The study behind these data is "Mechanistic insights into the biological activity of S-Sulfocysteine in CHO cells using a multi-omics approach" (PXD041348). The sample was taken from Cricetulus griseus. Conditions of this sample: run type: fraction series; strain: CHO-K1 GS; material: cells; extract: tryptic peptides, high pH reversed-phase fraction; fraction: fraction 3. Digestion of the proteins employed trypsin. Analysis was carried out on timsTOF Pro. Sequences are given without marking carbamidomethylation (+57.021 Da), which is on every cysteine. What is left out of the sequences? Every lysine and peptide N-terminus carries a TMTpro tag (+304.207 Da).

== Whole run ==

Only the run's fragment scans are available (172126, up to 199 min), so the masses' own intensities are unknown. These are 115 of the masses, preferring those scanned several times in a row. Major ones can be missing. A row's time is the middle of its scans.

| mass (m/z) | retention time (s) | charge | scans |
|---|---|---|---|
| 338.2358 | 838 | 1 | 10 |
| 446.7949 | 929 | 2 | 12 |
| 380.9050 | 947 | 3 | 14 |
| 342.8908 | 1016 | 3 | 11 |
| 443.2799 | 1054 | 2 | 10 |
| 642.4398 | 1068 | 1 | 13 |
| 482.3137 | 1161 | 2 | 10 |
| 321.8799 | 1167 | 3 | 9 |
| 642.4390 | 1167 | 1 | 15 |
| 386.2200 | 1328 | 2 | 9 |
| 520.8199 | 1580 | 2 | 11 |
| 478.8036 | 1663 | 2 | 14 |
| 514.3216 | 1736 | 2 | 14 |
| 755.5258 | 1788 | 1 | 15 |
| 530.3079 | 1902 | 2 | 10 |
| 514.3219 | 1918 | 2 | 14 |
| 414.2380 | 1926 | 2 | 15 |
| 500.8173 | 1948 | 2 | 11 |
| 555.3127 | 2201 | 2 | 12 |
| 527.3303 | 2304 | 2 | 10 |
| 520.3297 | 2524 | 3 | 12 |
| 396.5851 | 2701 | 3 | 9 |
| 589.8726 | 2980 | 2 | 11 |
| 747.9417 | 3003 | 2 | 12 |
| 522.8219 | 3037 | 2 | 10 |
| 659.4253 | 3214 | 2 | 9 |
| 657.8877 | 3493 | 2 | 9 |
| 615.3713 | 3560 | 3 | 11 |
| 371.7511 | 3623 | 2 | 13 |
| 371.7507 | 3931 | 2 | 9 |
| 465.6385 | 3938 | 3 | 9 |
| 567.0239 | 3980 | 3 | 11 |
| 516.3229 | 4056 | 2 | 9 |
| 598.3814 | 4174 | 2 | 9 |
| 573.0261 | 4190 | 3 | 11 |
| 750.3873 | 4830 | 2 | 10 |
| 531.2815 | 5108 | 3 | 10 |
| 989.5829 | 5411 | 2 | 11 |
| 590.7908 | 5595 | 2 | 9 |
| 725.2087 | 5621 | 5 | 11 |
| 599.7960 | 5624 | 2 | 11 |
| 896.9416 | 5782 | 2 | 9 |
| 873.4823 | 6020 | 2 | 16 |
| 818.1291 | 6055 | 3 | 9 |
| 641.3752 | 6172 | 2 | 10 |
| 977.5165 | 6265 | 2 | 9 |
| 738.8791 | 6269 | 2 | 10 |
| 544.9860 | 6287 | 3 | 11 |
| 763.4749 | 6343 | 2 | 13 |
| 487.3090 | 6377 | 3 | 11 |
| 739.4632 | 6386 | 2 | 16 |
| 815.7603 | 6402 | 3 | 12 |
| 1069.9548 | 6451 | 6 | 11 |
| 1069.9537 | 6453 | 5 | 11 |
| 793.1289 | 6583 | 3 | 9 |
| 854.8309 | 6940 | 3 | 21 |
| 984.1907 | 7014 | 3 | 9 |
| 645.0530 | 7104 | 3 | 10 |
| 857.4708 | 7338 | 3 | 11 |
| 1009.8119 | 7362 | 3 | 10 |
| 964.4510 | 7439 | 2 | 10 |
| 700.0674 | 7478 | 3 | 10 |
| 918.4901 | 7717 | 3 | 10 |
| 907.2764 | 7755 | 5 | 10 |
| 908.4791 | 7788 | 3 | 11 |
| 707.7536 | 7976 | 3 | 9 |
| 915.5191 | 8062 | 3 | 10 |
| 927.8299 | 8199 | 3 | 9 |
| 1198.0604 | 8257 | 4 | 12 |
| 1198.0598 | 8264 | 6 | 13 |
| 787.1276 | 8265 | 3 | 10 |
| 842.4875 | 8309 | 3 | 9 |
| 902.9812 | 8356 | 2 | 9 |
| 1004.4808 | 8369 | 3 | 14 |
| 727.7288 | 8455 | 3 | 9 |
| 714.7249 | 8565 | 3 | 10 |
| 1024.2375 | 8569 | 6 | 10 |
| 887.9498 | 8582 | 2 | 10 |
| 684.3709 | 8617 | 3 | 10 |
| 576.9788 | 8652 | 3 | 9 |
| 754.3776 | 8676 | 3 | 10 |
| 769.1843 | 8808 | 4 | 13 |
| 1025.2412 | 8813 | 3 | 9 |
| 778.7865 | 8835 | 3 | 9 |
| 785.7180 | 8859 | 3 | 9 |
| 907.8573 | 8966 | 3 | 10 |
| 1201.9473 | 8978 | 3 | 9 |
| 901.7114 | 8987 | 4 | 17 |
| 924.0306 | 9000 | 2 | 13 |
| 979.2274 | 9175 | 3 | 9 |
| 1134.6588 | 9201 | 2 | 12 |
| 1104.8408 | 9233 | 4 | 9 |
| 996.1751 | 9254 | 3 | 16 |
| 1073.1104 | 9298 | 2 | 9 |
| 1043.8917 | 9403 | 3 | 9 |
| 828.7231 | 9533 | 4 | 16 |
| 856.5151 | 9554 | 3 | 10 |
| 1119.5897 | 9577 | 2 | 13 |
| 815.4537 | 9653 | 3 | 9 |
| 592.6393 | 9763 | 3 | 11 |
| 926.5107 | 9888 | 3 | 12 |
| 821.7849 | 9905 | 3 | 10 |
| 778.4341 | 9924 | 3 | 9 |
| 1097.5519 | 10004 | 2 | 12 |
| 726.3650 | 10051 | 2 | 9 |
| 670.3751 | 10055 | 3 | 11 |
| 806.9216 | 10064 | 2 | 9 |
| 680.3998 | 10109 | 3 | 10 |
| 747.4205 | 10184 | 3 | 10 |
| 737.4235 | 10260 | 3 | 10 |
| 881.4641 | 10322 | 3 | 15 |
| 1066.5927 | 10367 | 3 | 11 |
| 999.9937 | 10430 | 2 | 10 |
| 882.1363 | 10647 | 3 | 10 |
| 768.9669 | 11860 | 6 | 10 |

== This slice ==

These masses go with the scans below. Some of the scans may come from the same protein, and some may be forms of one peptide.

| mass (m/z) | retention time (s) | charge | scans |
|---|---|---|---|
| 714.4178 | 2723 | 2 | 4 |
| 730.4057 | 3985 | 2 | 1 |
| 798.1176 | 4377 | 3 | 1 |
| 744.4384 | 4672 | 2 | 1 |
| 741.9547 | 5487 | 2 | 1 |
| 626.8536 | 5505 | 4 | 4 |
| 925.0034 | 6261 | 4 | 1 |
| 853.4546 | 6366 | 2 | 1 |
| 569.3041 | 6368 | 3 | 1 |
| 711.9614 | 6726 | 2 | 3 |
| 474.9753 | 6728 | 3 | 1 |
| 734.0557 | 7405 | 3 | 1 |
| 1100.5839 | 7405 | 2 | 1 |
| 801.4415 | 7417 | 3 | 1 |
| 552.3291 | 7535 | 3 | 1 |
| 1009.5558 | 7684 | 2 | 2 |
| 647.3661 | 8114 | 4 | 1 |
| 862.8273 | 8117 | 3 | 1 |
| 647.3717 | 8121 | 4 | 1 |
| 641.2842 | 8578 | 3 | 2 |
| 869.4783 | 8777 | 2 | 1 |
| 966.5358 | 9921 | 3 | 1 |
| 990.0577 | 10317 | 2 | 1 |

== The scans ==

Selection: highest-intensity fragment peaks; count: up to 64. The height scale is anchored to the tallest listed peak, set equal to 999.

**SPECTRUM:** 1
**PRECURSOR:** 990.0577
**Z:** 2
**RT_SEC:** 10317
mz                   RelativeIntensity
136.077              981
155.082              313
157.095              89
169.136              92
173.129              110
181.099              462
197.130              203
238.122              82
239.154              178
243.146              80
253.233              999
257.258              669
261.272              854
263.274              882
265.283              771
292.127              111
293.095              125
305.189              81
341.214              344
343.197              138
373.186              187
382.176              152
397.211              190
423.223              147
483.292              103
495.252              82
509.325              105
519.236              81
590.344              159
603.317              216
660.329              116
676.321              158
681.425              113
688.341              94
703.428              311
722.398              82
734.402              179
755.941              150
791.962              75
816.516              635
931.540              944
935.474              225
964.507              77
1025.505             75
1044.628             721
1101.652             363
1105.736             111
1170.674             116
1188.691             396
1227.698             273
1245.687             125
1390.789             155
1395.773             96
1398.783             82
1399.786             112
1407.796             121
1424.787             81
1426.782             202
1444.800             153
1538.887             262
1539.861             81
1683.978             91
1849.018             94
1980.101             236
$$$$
Top candidate: GDLLIDIGSGPTIYQL
Chance of being right: 0.99
Protein: Nicotinamide N-methyltransferase (Nnmt, G3I227)
Explained peaks: 136.077 is imm(Y), 931.540 is b6, 1044.628 is b7, 816.516 is b5, 1188.691 is b9, 1101.652 is b8, 703.428 is b4, 1227.698 is b10-H2O, 1538.887 is b13-H2O, 935.474 is y9, 603.317 is internal PTIYQ, 734.402 is y6, 590.344 is b3, 423.223 is y3, 1245.687 is b10, 1170.674 is b9-H2O

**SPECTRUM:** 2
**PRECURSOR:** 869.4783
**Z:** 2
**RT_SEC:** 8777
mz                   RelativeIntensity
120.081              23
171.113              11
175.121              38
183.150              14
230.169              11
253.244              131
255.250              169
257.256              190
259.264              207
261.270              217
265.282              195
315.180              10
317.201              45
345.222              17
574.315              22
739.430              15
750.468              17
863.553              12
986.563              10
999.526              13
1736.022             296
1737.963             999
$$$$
Top candidate: FSSLPLEWEAVR
Chance of being right: 0.90
Protein: Nicotinamide N-methyltransferase (Nnmt, G3I227)
Explained peaks: 175.121 is y1, 120.081 is imm(F), 345.222 is y3, 739.430 is b4, 999.526 is y8

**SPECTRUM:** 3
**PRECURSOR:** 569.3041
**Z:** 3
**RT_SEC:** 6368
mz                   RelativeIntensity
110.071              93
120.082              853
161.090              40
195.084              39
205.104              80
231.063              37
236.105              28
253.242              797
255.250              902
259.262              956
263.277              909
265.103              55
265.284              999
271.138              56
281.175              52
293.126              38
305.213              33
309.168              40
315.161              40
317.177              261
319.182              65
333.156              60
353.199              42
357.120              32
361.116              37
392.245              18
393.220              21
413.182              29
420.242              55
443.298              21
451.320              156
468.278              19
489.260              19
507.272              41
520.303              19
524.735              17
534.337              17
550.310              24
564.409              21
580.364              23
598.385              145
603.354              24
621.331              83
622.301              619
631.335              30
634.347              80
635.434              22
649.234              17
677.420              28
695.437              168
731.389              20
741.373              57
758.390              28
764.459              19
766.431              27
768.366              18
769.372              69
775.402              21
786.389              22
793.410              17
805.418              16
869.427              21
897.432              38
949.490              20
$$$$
Top candidate: DSDFQNPFK
Chance of being right: 0.99
Protein: Coiled-coil domain containing 134 (Ccdc134, A0A8C2MJE0)
Explained peaks: 120.082 is imm(F), 622.301 is b3, 695.437 is y3, 451.320 is y1, 598.385 is y2, 769.372 is b4, 741.373 is a4, 420.242 is b1, 507.272 is b2, 897.432 is b5, 305.213 is cleaved tag, 869.427 is a5, 489.260 is b2-H2O, 392.245 is a1

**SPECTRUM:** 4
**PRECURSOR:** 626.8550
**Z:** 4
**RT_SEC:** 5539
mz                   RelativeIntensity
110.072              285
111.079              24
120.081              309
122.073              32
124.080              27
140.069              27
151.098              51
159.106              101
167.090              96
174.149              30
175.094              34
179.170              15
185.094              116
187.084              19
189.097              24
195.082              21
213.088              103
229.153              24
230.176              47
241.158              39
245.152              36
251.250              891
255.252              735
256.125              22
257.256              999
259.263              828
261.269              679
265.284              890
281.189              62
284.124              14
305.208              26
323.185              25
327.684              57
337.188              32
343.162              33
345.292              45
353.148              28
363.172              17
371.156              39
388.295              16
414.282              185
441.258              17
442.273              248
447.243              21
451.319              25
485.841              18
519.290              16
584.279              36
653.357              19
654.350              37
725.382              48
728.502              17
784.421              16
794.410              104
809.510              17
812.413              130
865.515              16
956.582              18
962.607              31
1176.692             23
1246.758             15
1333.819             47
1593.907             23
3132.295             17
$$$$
Top candidate: unidentified

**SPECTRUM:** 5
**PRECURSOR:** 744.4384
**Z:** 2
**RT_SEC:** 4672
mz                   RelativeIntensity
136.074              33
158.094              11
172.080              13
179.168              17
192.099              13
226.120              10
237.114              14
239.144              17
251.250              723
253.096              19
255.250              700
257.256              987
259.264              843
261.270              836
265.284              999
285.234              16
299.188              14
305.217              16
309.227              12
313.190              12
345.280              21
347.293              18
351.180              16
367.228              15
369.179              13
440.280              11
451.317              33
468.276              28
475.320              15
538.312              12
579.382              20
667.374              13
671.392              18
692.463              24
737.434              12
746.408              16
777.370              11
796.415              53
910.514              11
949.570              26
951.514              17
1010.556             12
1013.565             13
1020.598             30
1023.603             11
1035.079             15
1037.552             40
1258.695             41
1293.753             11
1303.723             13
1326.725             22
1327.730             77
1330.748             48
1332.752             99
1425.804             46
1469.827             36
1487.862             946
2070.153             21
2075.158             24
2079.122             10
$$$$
Top candidate: YAQELQK
Chance of being right: 0.85
Protein: Follistatin-related protein 1 (I79_007438, G3HAI3)
Explained peaks: 1487.862 is parent, 796.415 is b4, 1037.552 is b6, 451.317 is y1, 136.074 is imm(Y), 1020.598 is y6, 468.276 is b1, 949.570 is y5, 692.463 is y3, 579.382 is y2, 667.374 is b3, 440.280 is a1

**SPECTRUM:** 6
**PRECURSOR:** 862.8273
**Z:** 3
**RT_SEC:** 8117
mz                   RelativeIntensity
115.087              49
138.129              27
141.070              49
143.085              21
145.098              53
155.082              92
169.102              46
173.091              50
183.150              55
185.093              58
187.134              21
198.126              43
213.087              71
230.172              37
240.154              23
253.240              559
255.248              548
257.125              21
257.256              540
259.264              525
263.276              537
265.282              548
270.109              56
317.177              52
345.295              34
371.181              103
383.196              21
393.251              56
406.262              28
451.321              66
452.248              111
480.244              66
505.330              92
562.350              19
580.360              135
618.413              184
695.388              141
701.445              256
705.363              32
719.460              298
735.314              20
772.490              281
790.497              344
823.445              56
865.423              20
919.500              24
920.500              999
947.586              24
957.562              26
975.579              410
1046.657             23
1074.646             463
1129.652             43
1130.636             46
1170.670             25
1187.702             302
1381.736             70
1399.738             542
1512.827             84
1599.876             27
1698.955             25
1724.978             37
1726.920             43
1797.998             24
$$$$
Top candidate: TVLTAANVLPDGPLPQDEK
Chance of being right: 0.99
Protein: Coiled-coil domain containing 134 (Ccdc134, A0A8C2MJE0)
Explained peaks: 920.500 is y5, 1399.738 is y10, 1074.646 is b8, 975.579 is b7, 790.497 is b5, 719.460 is b4, 772.490 is b5-H2O, 701.445 is b4-H2O, 618.413 is b3, 695.388 is y3, 580.360 is y2, 505.330 is b2, 155.082 is internal GP, 1512.827 is y11, 213.087 is internal PD, 1381.736 is y10-H2O, 451.321 is y1, 480.244 is internal PDGPL, 185.093 is internal PD-CO, 823.445 is y4, 270.109 is internal PDG, 145.098 is internal TA-CO, 173.091 is internal TA, 1130.636 is y7, 406.262 is b1, 957.562 is b7-H2O, 947.586 is a7, 1046.657 is a8, 257.125 is internal AAN, 562.350 is y2-H2O

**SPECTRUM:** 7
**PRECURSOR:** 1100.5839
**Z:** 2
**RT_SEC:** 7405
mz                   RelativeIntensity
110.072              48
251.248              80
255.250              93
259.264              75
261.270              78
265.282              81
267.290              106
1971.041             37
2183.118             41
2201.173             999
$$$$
Top candidate: TSDIFGSPVTATAPLAHPN
Chance of being right: 0.60
Protein: Jupiter microtubule associated homolog 2 isoform X2 (Jpt2, A0A8C2MYN5), if the peptide is right
Explained peaks: 110.072 is imm(H), 1971.041 is b17

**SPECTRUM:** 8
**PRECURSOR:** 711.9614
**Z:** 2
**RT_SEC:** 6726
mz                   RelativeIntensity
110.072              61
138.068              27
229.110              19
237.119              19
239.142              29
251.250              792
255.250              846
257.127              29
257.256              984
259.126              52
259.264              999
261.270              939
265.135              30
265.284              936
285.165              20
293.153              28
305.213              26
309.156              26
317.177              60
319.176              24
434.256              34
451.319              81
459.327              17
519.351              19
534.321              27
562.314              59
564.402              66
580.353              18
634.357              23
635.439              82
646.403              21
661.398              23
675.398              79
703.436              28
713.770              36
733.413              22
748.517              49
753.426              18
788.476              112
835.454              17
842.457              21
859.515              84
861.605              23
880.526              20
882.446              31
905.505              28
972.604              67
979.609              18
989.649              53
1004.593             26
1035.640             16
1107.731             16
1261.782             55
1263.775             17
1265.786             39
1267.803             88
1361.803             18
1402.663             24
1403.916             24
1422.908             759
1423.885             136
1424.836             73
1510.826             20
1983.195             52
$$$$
Top candidate: EQLLALK
Chance of being right: 0.75
Competing matches: EQIIALK (confidence 0.15)
Mass alone cannot separate the I and L versions.
Protein: Coiled-coil domain containing 134 (Ccdc134, A0A8C2MJE0)
Explained peaks (best match): 1422.908 is parent, 788.476 is b4, 859.515 is b5, 635.439 is y3, 451.319 is y1, 675.398 is b3, 972.604 is b6, 564.402 is y2, 562.314 is b2, 748.517 is y4, 434.256 is b1, 534.321 is a2, 305.213 is cleaved tag, 861.605 is y5

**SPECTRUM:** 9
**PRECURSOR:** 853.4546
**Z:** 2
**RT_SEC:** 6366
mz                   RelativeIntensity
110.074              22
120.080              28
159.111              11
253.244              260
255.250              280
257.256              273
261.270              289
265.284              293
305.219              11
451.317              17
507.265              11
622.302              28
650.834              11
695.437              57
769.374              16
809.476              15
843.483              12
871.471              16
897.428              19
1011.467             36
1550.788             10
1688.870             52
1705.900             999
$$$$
Same neutral mass as scan 3, in a different charge state and at about the same time. The peaks in common include that scan's b2, b3, b4, b5, y1 and y3.
Top candidate: DSDFQNPFK
Chance of being right: 0.90
Protein: Coiled-coil domain containing 134 (Ccdc134, A0A8C2MJE0)
Explained peaks: 1705.900 is parent, 695.437 is y3, 1011.467 is b6, 622.302 is b3, 120.080 is imm(F), 897.428 is b5, 451.317 is y1, 769.374 is b4, 809.476 is y4, 507.265 is b2

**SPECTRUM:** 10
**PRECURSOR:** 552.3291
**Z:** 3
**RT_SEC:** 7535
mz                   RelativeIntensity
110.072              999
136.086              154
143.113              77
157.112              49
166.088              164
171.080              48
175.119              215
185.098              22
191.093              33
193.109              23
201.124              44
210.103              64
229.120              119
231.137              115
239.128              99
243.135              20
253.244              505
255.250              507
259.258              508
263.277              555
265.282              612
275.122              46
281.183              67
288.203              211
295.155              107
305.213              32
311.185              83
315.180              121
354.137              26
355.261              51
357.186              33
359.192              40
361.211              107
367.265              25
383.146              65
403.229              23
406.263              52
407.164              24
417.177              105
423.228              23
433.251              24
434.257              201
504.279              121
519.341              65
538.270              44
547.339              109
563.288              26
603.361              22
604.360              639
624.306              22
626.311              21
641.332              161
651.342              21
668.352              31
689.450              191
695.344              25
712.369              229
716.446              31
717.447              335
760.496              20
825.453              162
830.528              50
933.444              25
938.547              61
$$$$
Top candidate: unidentified

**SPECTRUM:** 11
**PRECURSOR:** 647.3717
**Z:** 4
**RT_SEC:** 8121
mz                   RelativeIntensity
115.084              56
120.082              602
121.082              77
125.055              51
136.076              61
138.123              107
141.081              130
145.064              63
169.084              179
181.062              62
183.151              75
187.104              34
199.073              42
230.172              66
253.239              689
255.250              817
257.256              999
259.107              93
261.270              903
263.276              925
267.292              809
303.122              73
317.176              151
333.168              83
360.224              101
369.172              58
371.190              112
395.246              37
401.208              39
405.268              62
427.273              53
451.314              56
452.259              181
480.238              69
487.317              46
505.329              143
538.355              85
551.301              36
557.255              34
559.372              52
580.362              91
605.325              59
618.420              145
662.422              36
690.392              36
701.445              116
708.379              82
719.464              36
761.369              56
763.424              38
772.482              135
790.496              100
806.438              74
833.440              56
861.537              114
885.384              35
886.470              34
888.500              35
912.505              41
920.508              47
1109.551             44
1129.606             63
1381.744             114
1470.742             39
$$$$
The same neutral mass as scan 6, in a different charge state and at about the same time. Shared peaks include that scan's b2, b3, b4, b5, y1, y2 and y5.
Top candidate: TVLTAANVLPDGPLPQDEK
Chance of being right: 0.90
Protein: Coiled-coil domain containing 134 (Ccdc134, A0A8C2MJE0)
Explained peaks: 618.420 is b3, 505.329 is b2, 772.482 is b5-H2O, 701.445 is b4-H2O, 1381.744 is y10-H2O, 861.537 is b6, 790.496 is b5, 580.362 is y2, 806.438 is y12++, 451.314 is y1, 920.508 is y5, 487.317 is b2-H2O, 719.464 is b4

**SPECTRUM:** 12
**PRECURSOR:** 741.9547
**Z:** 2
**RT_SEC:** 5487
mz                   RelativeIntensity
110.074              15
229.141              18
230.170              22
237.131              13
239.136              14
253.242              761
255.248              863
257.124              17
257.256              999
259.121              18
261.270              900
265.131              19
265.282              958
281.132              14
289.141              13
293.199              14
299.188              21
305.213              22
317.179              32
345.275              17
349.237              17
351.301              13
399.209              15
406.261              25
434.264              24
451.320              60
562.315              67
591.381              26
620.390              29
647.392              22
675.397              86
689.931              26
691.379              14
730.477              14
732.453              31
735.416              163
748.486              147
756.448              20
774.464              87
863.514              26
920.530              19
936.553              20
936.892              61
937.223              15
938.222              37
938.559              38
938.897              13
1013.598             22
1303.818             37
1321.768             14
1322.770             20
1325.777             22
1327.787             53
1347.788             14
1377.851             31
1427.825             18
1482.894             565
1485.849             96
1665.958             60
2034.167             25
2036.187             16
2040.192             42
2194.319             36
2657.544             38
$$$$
Top candidate: TTLDPSLK
Chance of being right: 0.90
Protein: Coiled-coil domain containing 134 (Ccdc134, A0A8C2MJE0)
Explained peaks: 1482.894 is parent, 735.416 is b4, 748.486 is y4, 451.320 is y1, 620.390 is b3, 863.514 is y5, 406.261 is b1, 305.213 is cleaved tag, 730.477 is y4-H2O

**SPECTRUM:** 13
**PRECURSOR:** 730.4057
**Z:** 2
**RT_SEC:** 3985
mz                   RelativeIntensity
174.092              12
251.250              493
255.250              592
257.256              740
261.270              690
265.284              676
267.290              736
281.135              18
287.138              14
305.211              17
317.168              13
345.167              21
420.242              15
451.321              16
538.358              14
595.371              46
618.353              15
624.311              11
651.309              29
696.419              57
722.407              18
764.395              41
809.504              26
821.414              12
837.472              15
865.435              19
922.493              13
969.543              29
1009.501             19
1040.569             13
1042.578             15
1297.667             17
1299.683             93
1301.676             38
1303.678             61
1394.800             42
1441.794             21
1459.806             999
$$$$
Top candidate: DACLTGSK
Chance of being right: 0.90
Protein: Follistatin-related protein 1 (I79_007438, G3HAI3)
Explained peaks: 1459.806 is parent, 696.419 is y4, 595.371 is y3, 764.395 is b4, 651.309 is b3, 969.543 is y6, 809.504 is y5, 865.435 is b5, 1009.501 is b7, 451.321 is y1, 420.242 is b1, 538.358 is y2, 1040.569 is y7

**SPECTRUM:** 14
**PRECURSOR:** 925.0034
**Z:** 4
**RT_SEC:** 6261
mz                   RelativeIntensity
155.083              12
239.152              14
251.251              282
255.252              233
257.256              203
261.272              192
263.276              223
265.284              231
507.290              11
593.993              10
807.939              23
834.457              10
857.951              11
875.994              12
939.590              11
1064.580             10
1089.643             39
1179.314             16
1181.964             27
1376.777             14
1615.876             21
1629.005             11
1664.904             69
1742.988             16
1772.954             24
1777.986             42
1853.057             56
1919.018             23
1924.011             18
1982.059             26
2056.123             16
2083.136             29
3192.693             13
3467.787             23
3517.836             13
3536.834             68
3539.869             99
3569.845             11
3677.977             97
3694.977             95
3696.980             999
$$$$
Top candidate: AMKPPGGESSNLFGTPEEGIPSSKPNR
Chance of being right: 0.90
Protein: Jupiter microtubule associated homolog 2 isoform X2 (Jpt2, A0A8C2MYN5)
Explained peaks: 3696.980 is parent, 1664.904 is b11, 1777.986 is b12, 1089.643 is y7, 2083.136 is b15, 1982.059 is b14, 1772.954 is y14, 807.939 is y12++, 1376.777 is b8, 507.290 is b2, 939.590 is b3

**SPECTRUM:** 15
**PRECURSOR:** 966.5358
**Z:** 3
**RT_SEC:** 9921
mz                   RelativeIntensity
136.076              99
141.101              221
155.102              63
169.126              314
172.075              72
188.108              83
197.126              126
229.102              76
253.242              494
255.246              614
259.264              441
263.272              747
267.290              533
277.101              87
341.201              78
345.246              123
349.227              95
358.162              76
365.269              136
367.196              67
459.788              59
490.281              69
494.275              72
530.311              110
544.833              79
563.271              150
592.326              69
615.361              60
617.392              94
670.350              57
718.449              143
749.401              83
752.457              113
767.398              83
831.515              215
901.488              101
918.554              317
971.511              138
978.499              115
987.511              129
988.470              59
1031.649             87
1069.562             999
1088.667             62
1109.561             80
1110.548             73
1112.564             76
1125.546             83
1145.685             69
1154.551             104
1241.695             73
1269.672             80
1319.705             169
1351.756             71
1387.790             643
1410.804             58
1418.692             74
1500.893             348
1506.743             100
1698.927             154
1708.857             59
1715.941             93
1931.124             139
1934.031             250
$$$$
Top candidate: ALQTLSLGGNQLQSIPAEIENLQR
Chance of being right: 0.99
Protein: a variant or close relative of Follistatin-related protein 1 (I79_007438, G3HAI3)
Explained peaks: 1069.562 is y9, 1387.790 is b11, 1500.893 is b12, 918.554 is b6, 831.515 is b5, 1698.927 is b14-NH3, 718.449 is b4, 530.311 is y4, 901.488 is y7, 617.392 is b3, 1715.941 is b14, 1031.649 is b7, 1269.672 is y11, 1241.695 is b10-H2O, 1145.685 is b9, 1088.667 is b8

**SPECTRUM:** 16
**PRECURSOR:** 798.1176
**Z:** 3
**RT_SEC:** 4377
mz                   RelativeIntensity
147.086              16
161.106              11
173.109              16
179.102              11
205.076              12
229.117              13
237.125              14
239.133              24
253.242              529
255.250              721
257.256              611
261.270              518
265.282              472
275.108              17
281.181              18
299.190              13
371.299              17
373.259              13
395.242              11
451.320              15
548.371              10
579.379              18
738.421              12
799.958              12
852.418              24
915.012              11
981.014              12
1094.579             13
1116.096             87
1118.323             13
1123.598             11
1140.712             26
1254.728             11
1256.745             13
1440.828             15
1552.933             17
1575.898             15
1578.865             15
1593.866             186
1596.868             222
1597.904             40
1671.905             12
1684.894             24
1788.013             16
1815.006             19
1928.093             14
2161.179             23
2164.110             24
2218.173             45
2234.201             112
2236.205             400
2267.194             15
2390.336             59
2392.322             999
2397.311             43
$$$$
Top candidate: CVSSNVSVDKEQK
Chance of being right: 0.85
Protein: Protein Mis18-alpha (Mis18a, A0A9J7FYS3)
Explained peaks: 2392.322 is parent, 1140.712 is y4, 852.418 is b5, 1684.894 is b10, 579.379 is y2, 451.320 is y1, 1928.093 is y12, 915.012 is y11++

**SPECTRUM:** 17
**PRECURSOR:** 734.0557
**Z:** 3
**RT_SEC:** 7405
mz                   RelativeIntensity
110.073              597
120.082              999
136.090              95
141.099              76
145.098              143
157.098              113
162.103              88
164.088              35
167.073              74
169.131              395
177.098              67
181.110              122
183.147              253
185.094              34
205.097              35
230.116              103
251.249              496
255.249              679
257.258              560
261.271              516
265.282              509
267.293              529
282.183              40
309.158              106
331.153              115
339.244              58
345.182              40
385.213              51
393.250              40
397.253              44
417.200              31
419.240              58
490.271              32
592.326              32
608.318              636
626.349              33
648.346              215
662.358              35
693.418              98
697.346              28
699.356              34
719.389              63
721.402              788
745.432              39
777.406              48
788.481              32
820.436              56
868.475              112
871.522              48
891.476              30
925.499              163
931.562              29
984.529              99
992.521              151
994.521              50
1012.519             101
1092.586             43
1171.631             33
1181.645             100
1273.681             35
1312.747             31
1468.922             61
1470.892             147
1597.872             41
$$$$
Top candidate: TSDIFGSPVTATAPLAHPN
Chance of being right: 0.99
Protein: Jupiter microtubule associated homolog 2 isoform X2 (Jpt2, A0A8C2MYN5)
Explained peaks: 120.082 is imm(F), 721.402 is b4, 608.318 is b3, 110.073 is imm(H), 648.346 is y6, 925.499 is b6, 992.521 is y10, 868.475 is b5, 230.116 is y2, 1012.519 is b7, 693.418 is a4, 719.389 is y7, 419.240 is internal PLAH, 820.436 is y8, 385.213 is internal SPVT, 994.521 is b7-H2O, 282.183 is internal APL, 1171.631 is y12-NH3, 891.476 is y9

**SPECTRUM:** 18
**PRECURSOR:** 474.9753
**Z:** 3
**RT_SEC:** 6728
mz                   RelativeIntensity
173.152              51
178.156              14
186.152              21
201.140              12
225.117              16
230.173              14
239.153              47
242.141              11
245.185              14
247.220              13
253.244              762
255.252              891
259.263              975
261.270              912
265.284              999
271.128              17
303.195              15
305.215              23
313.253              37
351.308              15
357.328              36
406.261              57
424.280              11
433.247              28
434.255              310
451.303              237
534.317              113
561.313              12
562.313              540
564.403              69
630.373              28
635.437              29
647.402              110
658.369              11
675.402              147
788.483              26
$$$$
Top candidate: EQLLALK
Chance of being right: 0.80
Competing matches: EQIIALK (confidence 0.15)
Mass alone cannot separate the I and L versions.
Protein: Coiled-coil domain containing 134 (Ccdc134, A0A8C2MJE0)
Explained peaks (best match): 562.313 is b2, 434.255 is b1, 675.402 is b3, 534.317 is a2, 647.402 is a3, 564.403 is y2, 406.261 is a1, 635.437 is y3, 788.483 is b4, 305.215 is cleaved tag, 658.369 is b3-NH3

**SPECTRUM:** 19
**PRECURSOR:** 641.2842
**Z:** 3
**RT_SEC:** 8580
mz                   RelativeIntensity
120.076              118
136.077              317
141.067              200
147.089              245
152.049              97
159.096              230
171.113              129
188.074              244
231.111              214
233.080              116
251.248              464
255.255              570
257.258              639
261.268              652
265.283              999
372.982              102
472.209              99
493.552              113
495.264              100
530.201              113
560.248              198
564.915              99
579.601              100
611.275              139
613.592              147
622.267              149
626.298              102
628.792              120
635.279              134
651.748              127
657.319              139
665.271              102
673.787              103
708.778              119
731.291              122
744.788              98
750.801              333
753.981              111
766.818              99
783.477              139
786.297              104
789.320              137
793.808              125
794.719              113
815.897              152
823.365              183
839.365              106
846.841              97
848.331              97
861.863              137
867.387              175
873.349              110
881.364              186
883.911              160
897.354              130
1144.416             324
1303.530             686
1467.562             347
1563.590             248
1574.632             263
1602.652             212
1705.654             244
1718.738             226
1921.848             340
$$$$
Top candidate: no confident match

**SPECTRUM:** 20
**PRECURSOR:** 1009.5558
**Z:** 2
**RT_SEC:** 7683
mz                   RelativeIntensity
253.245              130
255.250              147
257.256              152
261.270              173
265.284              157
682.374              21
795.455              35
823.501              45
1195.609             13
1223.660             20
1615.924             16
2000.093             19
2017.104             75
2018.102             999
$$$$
Top candidate: TEFIPSTDPFQK
Chance of being right: 0.90
Protein: Coiled-coil domain containing 134 (Ccdc134, A0A8C2MJE0)
Explained peaks: 2018.102 is parent, 823.501 is y4, 795.455 is b4, 682.374 is b3, 1223.660 is y8, 1195.609 is b8

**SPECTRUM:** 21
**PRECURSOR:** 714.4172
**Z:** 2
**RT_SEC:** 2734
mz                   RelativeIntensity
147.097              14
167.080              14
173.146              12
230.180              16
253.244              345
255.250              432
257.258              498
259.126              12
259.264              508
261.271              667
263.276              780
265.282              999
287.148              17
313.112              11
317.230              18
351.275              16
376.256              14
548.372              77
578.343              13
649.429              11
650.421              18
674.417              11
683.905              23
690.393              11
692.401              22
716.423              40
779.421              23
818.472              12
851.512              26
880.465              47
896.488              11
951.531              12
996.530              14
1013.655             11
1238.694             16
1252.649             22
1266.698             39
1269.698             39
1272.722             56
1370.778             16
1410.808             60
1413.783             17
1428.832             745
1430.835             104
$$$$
Top candidate: ATTNSTPK
Chance of being right: 0.80
Protein: Jupiter microtubule associated homolog 2 isoform X2 (Jpt2, A0A8C2MYN5), if the peptide is right
Explained peaks: 548.372 is y2, 880.465 is b6, 779.421 is b5, 692.401 is b4, 376.256 is b1, 578.343 is b3, 951.531 is y6, 649.429 is y3

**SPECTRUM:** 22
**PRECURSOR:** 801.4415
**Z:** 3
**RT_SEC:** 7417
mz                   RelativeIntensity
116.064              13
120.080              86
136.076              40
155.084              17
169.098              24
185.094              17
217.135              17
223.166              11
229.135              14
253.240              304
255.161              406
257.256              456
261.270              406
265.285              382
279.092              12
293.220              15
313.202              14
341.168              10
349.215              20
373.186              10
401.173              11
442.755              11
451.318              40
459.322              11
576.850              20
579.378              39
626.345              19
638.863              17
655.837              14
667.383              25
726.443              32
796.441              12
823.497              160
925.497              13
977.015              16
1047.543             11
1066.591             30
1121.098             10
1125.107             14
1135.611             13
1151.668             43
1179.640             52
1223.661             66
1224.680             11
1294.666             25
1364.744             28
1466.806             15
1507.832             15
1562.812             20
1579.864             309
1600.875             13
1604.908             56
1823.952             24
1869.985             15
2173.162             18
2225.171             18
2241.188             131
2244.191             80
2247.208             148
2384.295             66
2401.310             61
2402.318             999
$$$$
Compared with scan 20, this peptide measures about 384.21 Da heavier. The peaks in common include that scan's y4 and y8. Shifted by that mass: scan 20's b3 to 1066.591 (b6 here).
Top candidate: IDRTEFIPSTDPFQK
Chance of being right: 0.90
Protein: Coiled-coil domain containing 134 (Ccdc134, A0A8C2MJE0)
Explained peaks: 2402.318 is parent, 823.497 is y4, 120.080 is imm(F), 1223.661 is y8, 451.318 is y1, 579.378 is y2, 726.443 is y3, 1066.591 is b6, 1823.952 is b13, 1562.812 is b11-NH3, 638.863 is b8++, 1466.806 is y10-NH3, 1869.985 is y13

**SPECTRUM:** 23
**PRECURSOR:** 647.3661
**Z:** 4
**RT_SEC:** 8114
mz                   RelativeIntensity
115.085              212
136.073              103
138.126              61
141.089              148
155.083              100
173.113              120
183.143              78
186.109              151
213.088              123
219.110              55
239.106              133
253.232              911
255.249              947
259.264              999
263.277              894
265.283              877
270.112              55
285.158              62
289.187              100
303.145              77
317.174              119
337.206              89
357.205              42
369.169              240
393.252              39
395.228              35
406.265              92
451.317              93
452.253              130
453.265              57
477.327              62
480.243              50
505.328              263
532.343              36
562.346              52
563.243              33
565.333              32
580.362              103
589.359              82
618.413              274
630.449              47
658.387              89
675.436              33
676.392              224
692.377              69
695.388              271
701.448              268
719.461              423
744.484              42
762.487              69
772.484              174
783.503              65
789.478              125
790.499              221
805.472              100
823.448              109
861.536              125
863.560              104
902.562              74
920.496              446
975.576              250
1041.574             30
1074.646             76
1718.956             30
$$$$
Same precursor as scan 11 and at about the same time. The peaks in common include that scan's b2, b3, b4, b5, b6, y1, y2 and y5.
Top candidate: TVLTAANVLPDGPLPQDEK
Chance of being right: 0.90
Protein: Coiled-coil domain containing 134 (Ccdc134, A0A8C2MJE0)
Explained peaks: 920.496 is y5, 719.461 is b4, 618.413 is b3, 695.388 is y3, 701.448 is b4-H2O, 505.328 is b2, 975.576 is b7, 790.499 is b5, 772.484 is b5-H2O, 861.536 is b6, 823.448 is y4, 580.362 is y2, 451.317 is y1, 406.265 is b1, 1074.646 is b8, 562.346 is y2-H2O, 480.243 is internal PDGPL, 1041.574 is y17++

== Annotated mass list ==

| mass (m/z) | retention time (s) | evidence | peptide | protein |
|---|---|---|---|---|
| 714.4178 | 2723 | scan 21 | ATTNSTPK (uncertain) | Jpt2, if the peptide is right |
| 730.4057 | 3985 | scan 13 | DACLTGSK | Follistatin-related protein 1 (G3HAI3) |
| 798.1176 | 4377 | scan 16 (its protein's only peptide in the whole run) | CVSSNVSVDKEQK | Mis18a (rests on one peptide) |
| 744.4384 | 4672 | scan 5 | YAQELQK | Follistatin-related protein 1 (G3HAI3) |
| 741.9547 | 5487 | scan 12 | TTLDPSLK | Ccdc134 |
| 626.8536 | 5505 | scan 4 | no label | - |
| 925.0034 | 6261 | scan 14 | AMKPPGGESSNLFGTPEEGIPSSKPNR | Jpt2 |
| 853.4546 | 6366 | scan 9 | DSDFQNPFK | Ccdc134 |
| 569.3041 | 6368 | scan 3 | DSDFQNPFK | Ccdc134 |
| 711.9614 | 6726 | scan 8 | EQLLALK (I or L uncertain) | Ccdc134 |
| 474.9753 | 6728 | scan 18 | EQLLALK (I or L uncertain) | Ccdc134 |
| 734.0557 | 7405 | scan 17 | TSDIFGSPVTATAPLAHPN | Jpt2 |
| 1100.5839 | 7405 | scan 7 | TSDIFGSPVTATAPLAHPN (uncertain) | Jpt2, if the peptide is right |
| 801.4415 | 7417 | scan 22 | IDRTEFIPSTDPFQK | Ccdc134 |
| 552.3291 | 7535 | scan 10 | no label | - |
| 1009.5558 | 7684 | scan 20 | TEFIPSTDPFQK | Ccdc134 |
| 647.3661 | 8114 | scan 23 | TVLTAANVLPDGPLPQDEK | Ccdc134 |
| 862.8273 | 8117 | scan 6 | TVLTAANVLPDGPLPQDEK | Ccdc134 |
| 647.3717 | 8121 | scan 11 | TVLTAANVLPDGPLPQDEK | Ccdc134 |
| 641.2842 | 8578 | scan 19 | no label | - |
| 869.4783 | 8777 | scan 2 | FSSLPLEWEAVR | Nnmt |
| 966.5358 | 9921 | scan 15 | ALQTLSLGGNQLQSIPAEIENLQR | a variant or close relative of Follistatin-related protein 1 (G3HAI3) |
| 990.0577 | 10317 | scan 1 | GDLLIDIGSGPTIYQL | Nnmt |

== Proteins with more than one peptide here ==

- Scans 1 and 2: 2 peptides of Nicotinamide N-methyltransferase (Nnmt, G3I227). These scans cover residues 57-72 and 212-223 of its 265 residues.
- Scans 3, 6, 8, 9, 11, 12, 18, 20, 22 and 23: 6 peptides of Coiled-coil domain containing 134 (Ccdc134, A0A8C2MJE0). These scans cover residues 26-33, 45-51, 82-100 and 175-198 of its 229 residues.
- Scans 5, 13 and 15: 3 peptides of Follistatin-related protein 1 (I79_007438, G3HAI3) or of its close relatives.
- Scans 14 and 17: 2 peptides of Jupiter microtubule associated homolog 2 isoform X2 (Jpt2, A0A8C2MYN5). These scans cover residues 16-42 and 91-109 of its 190 residues. Scans 7 and 21 may belong here too.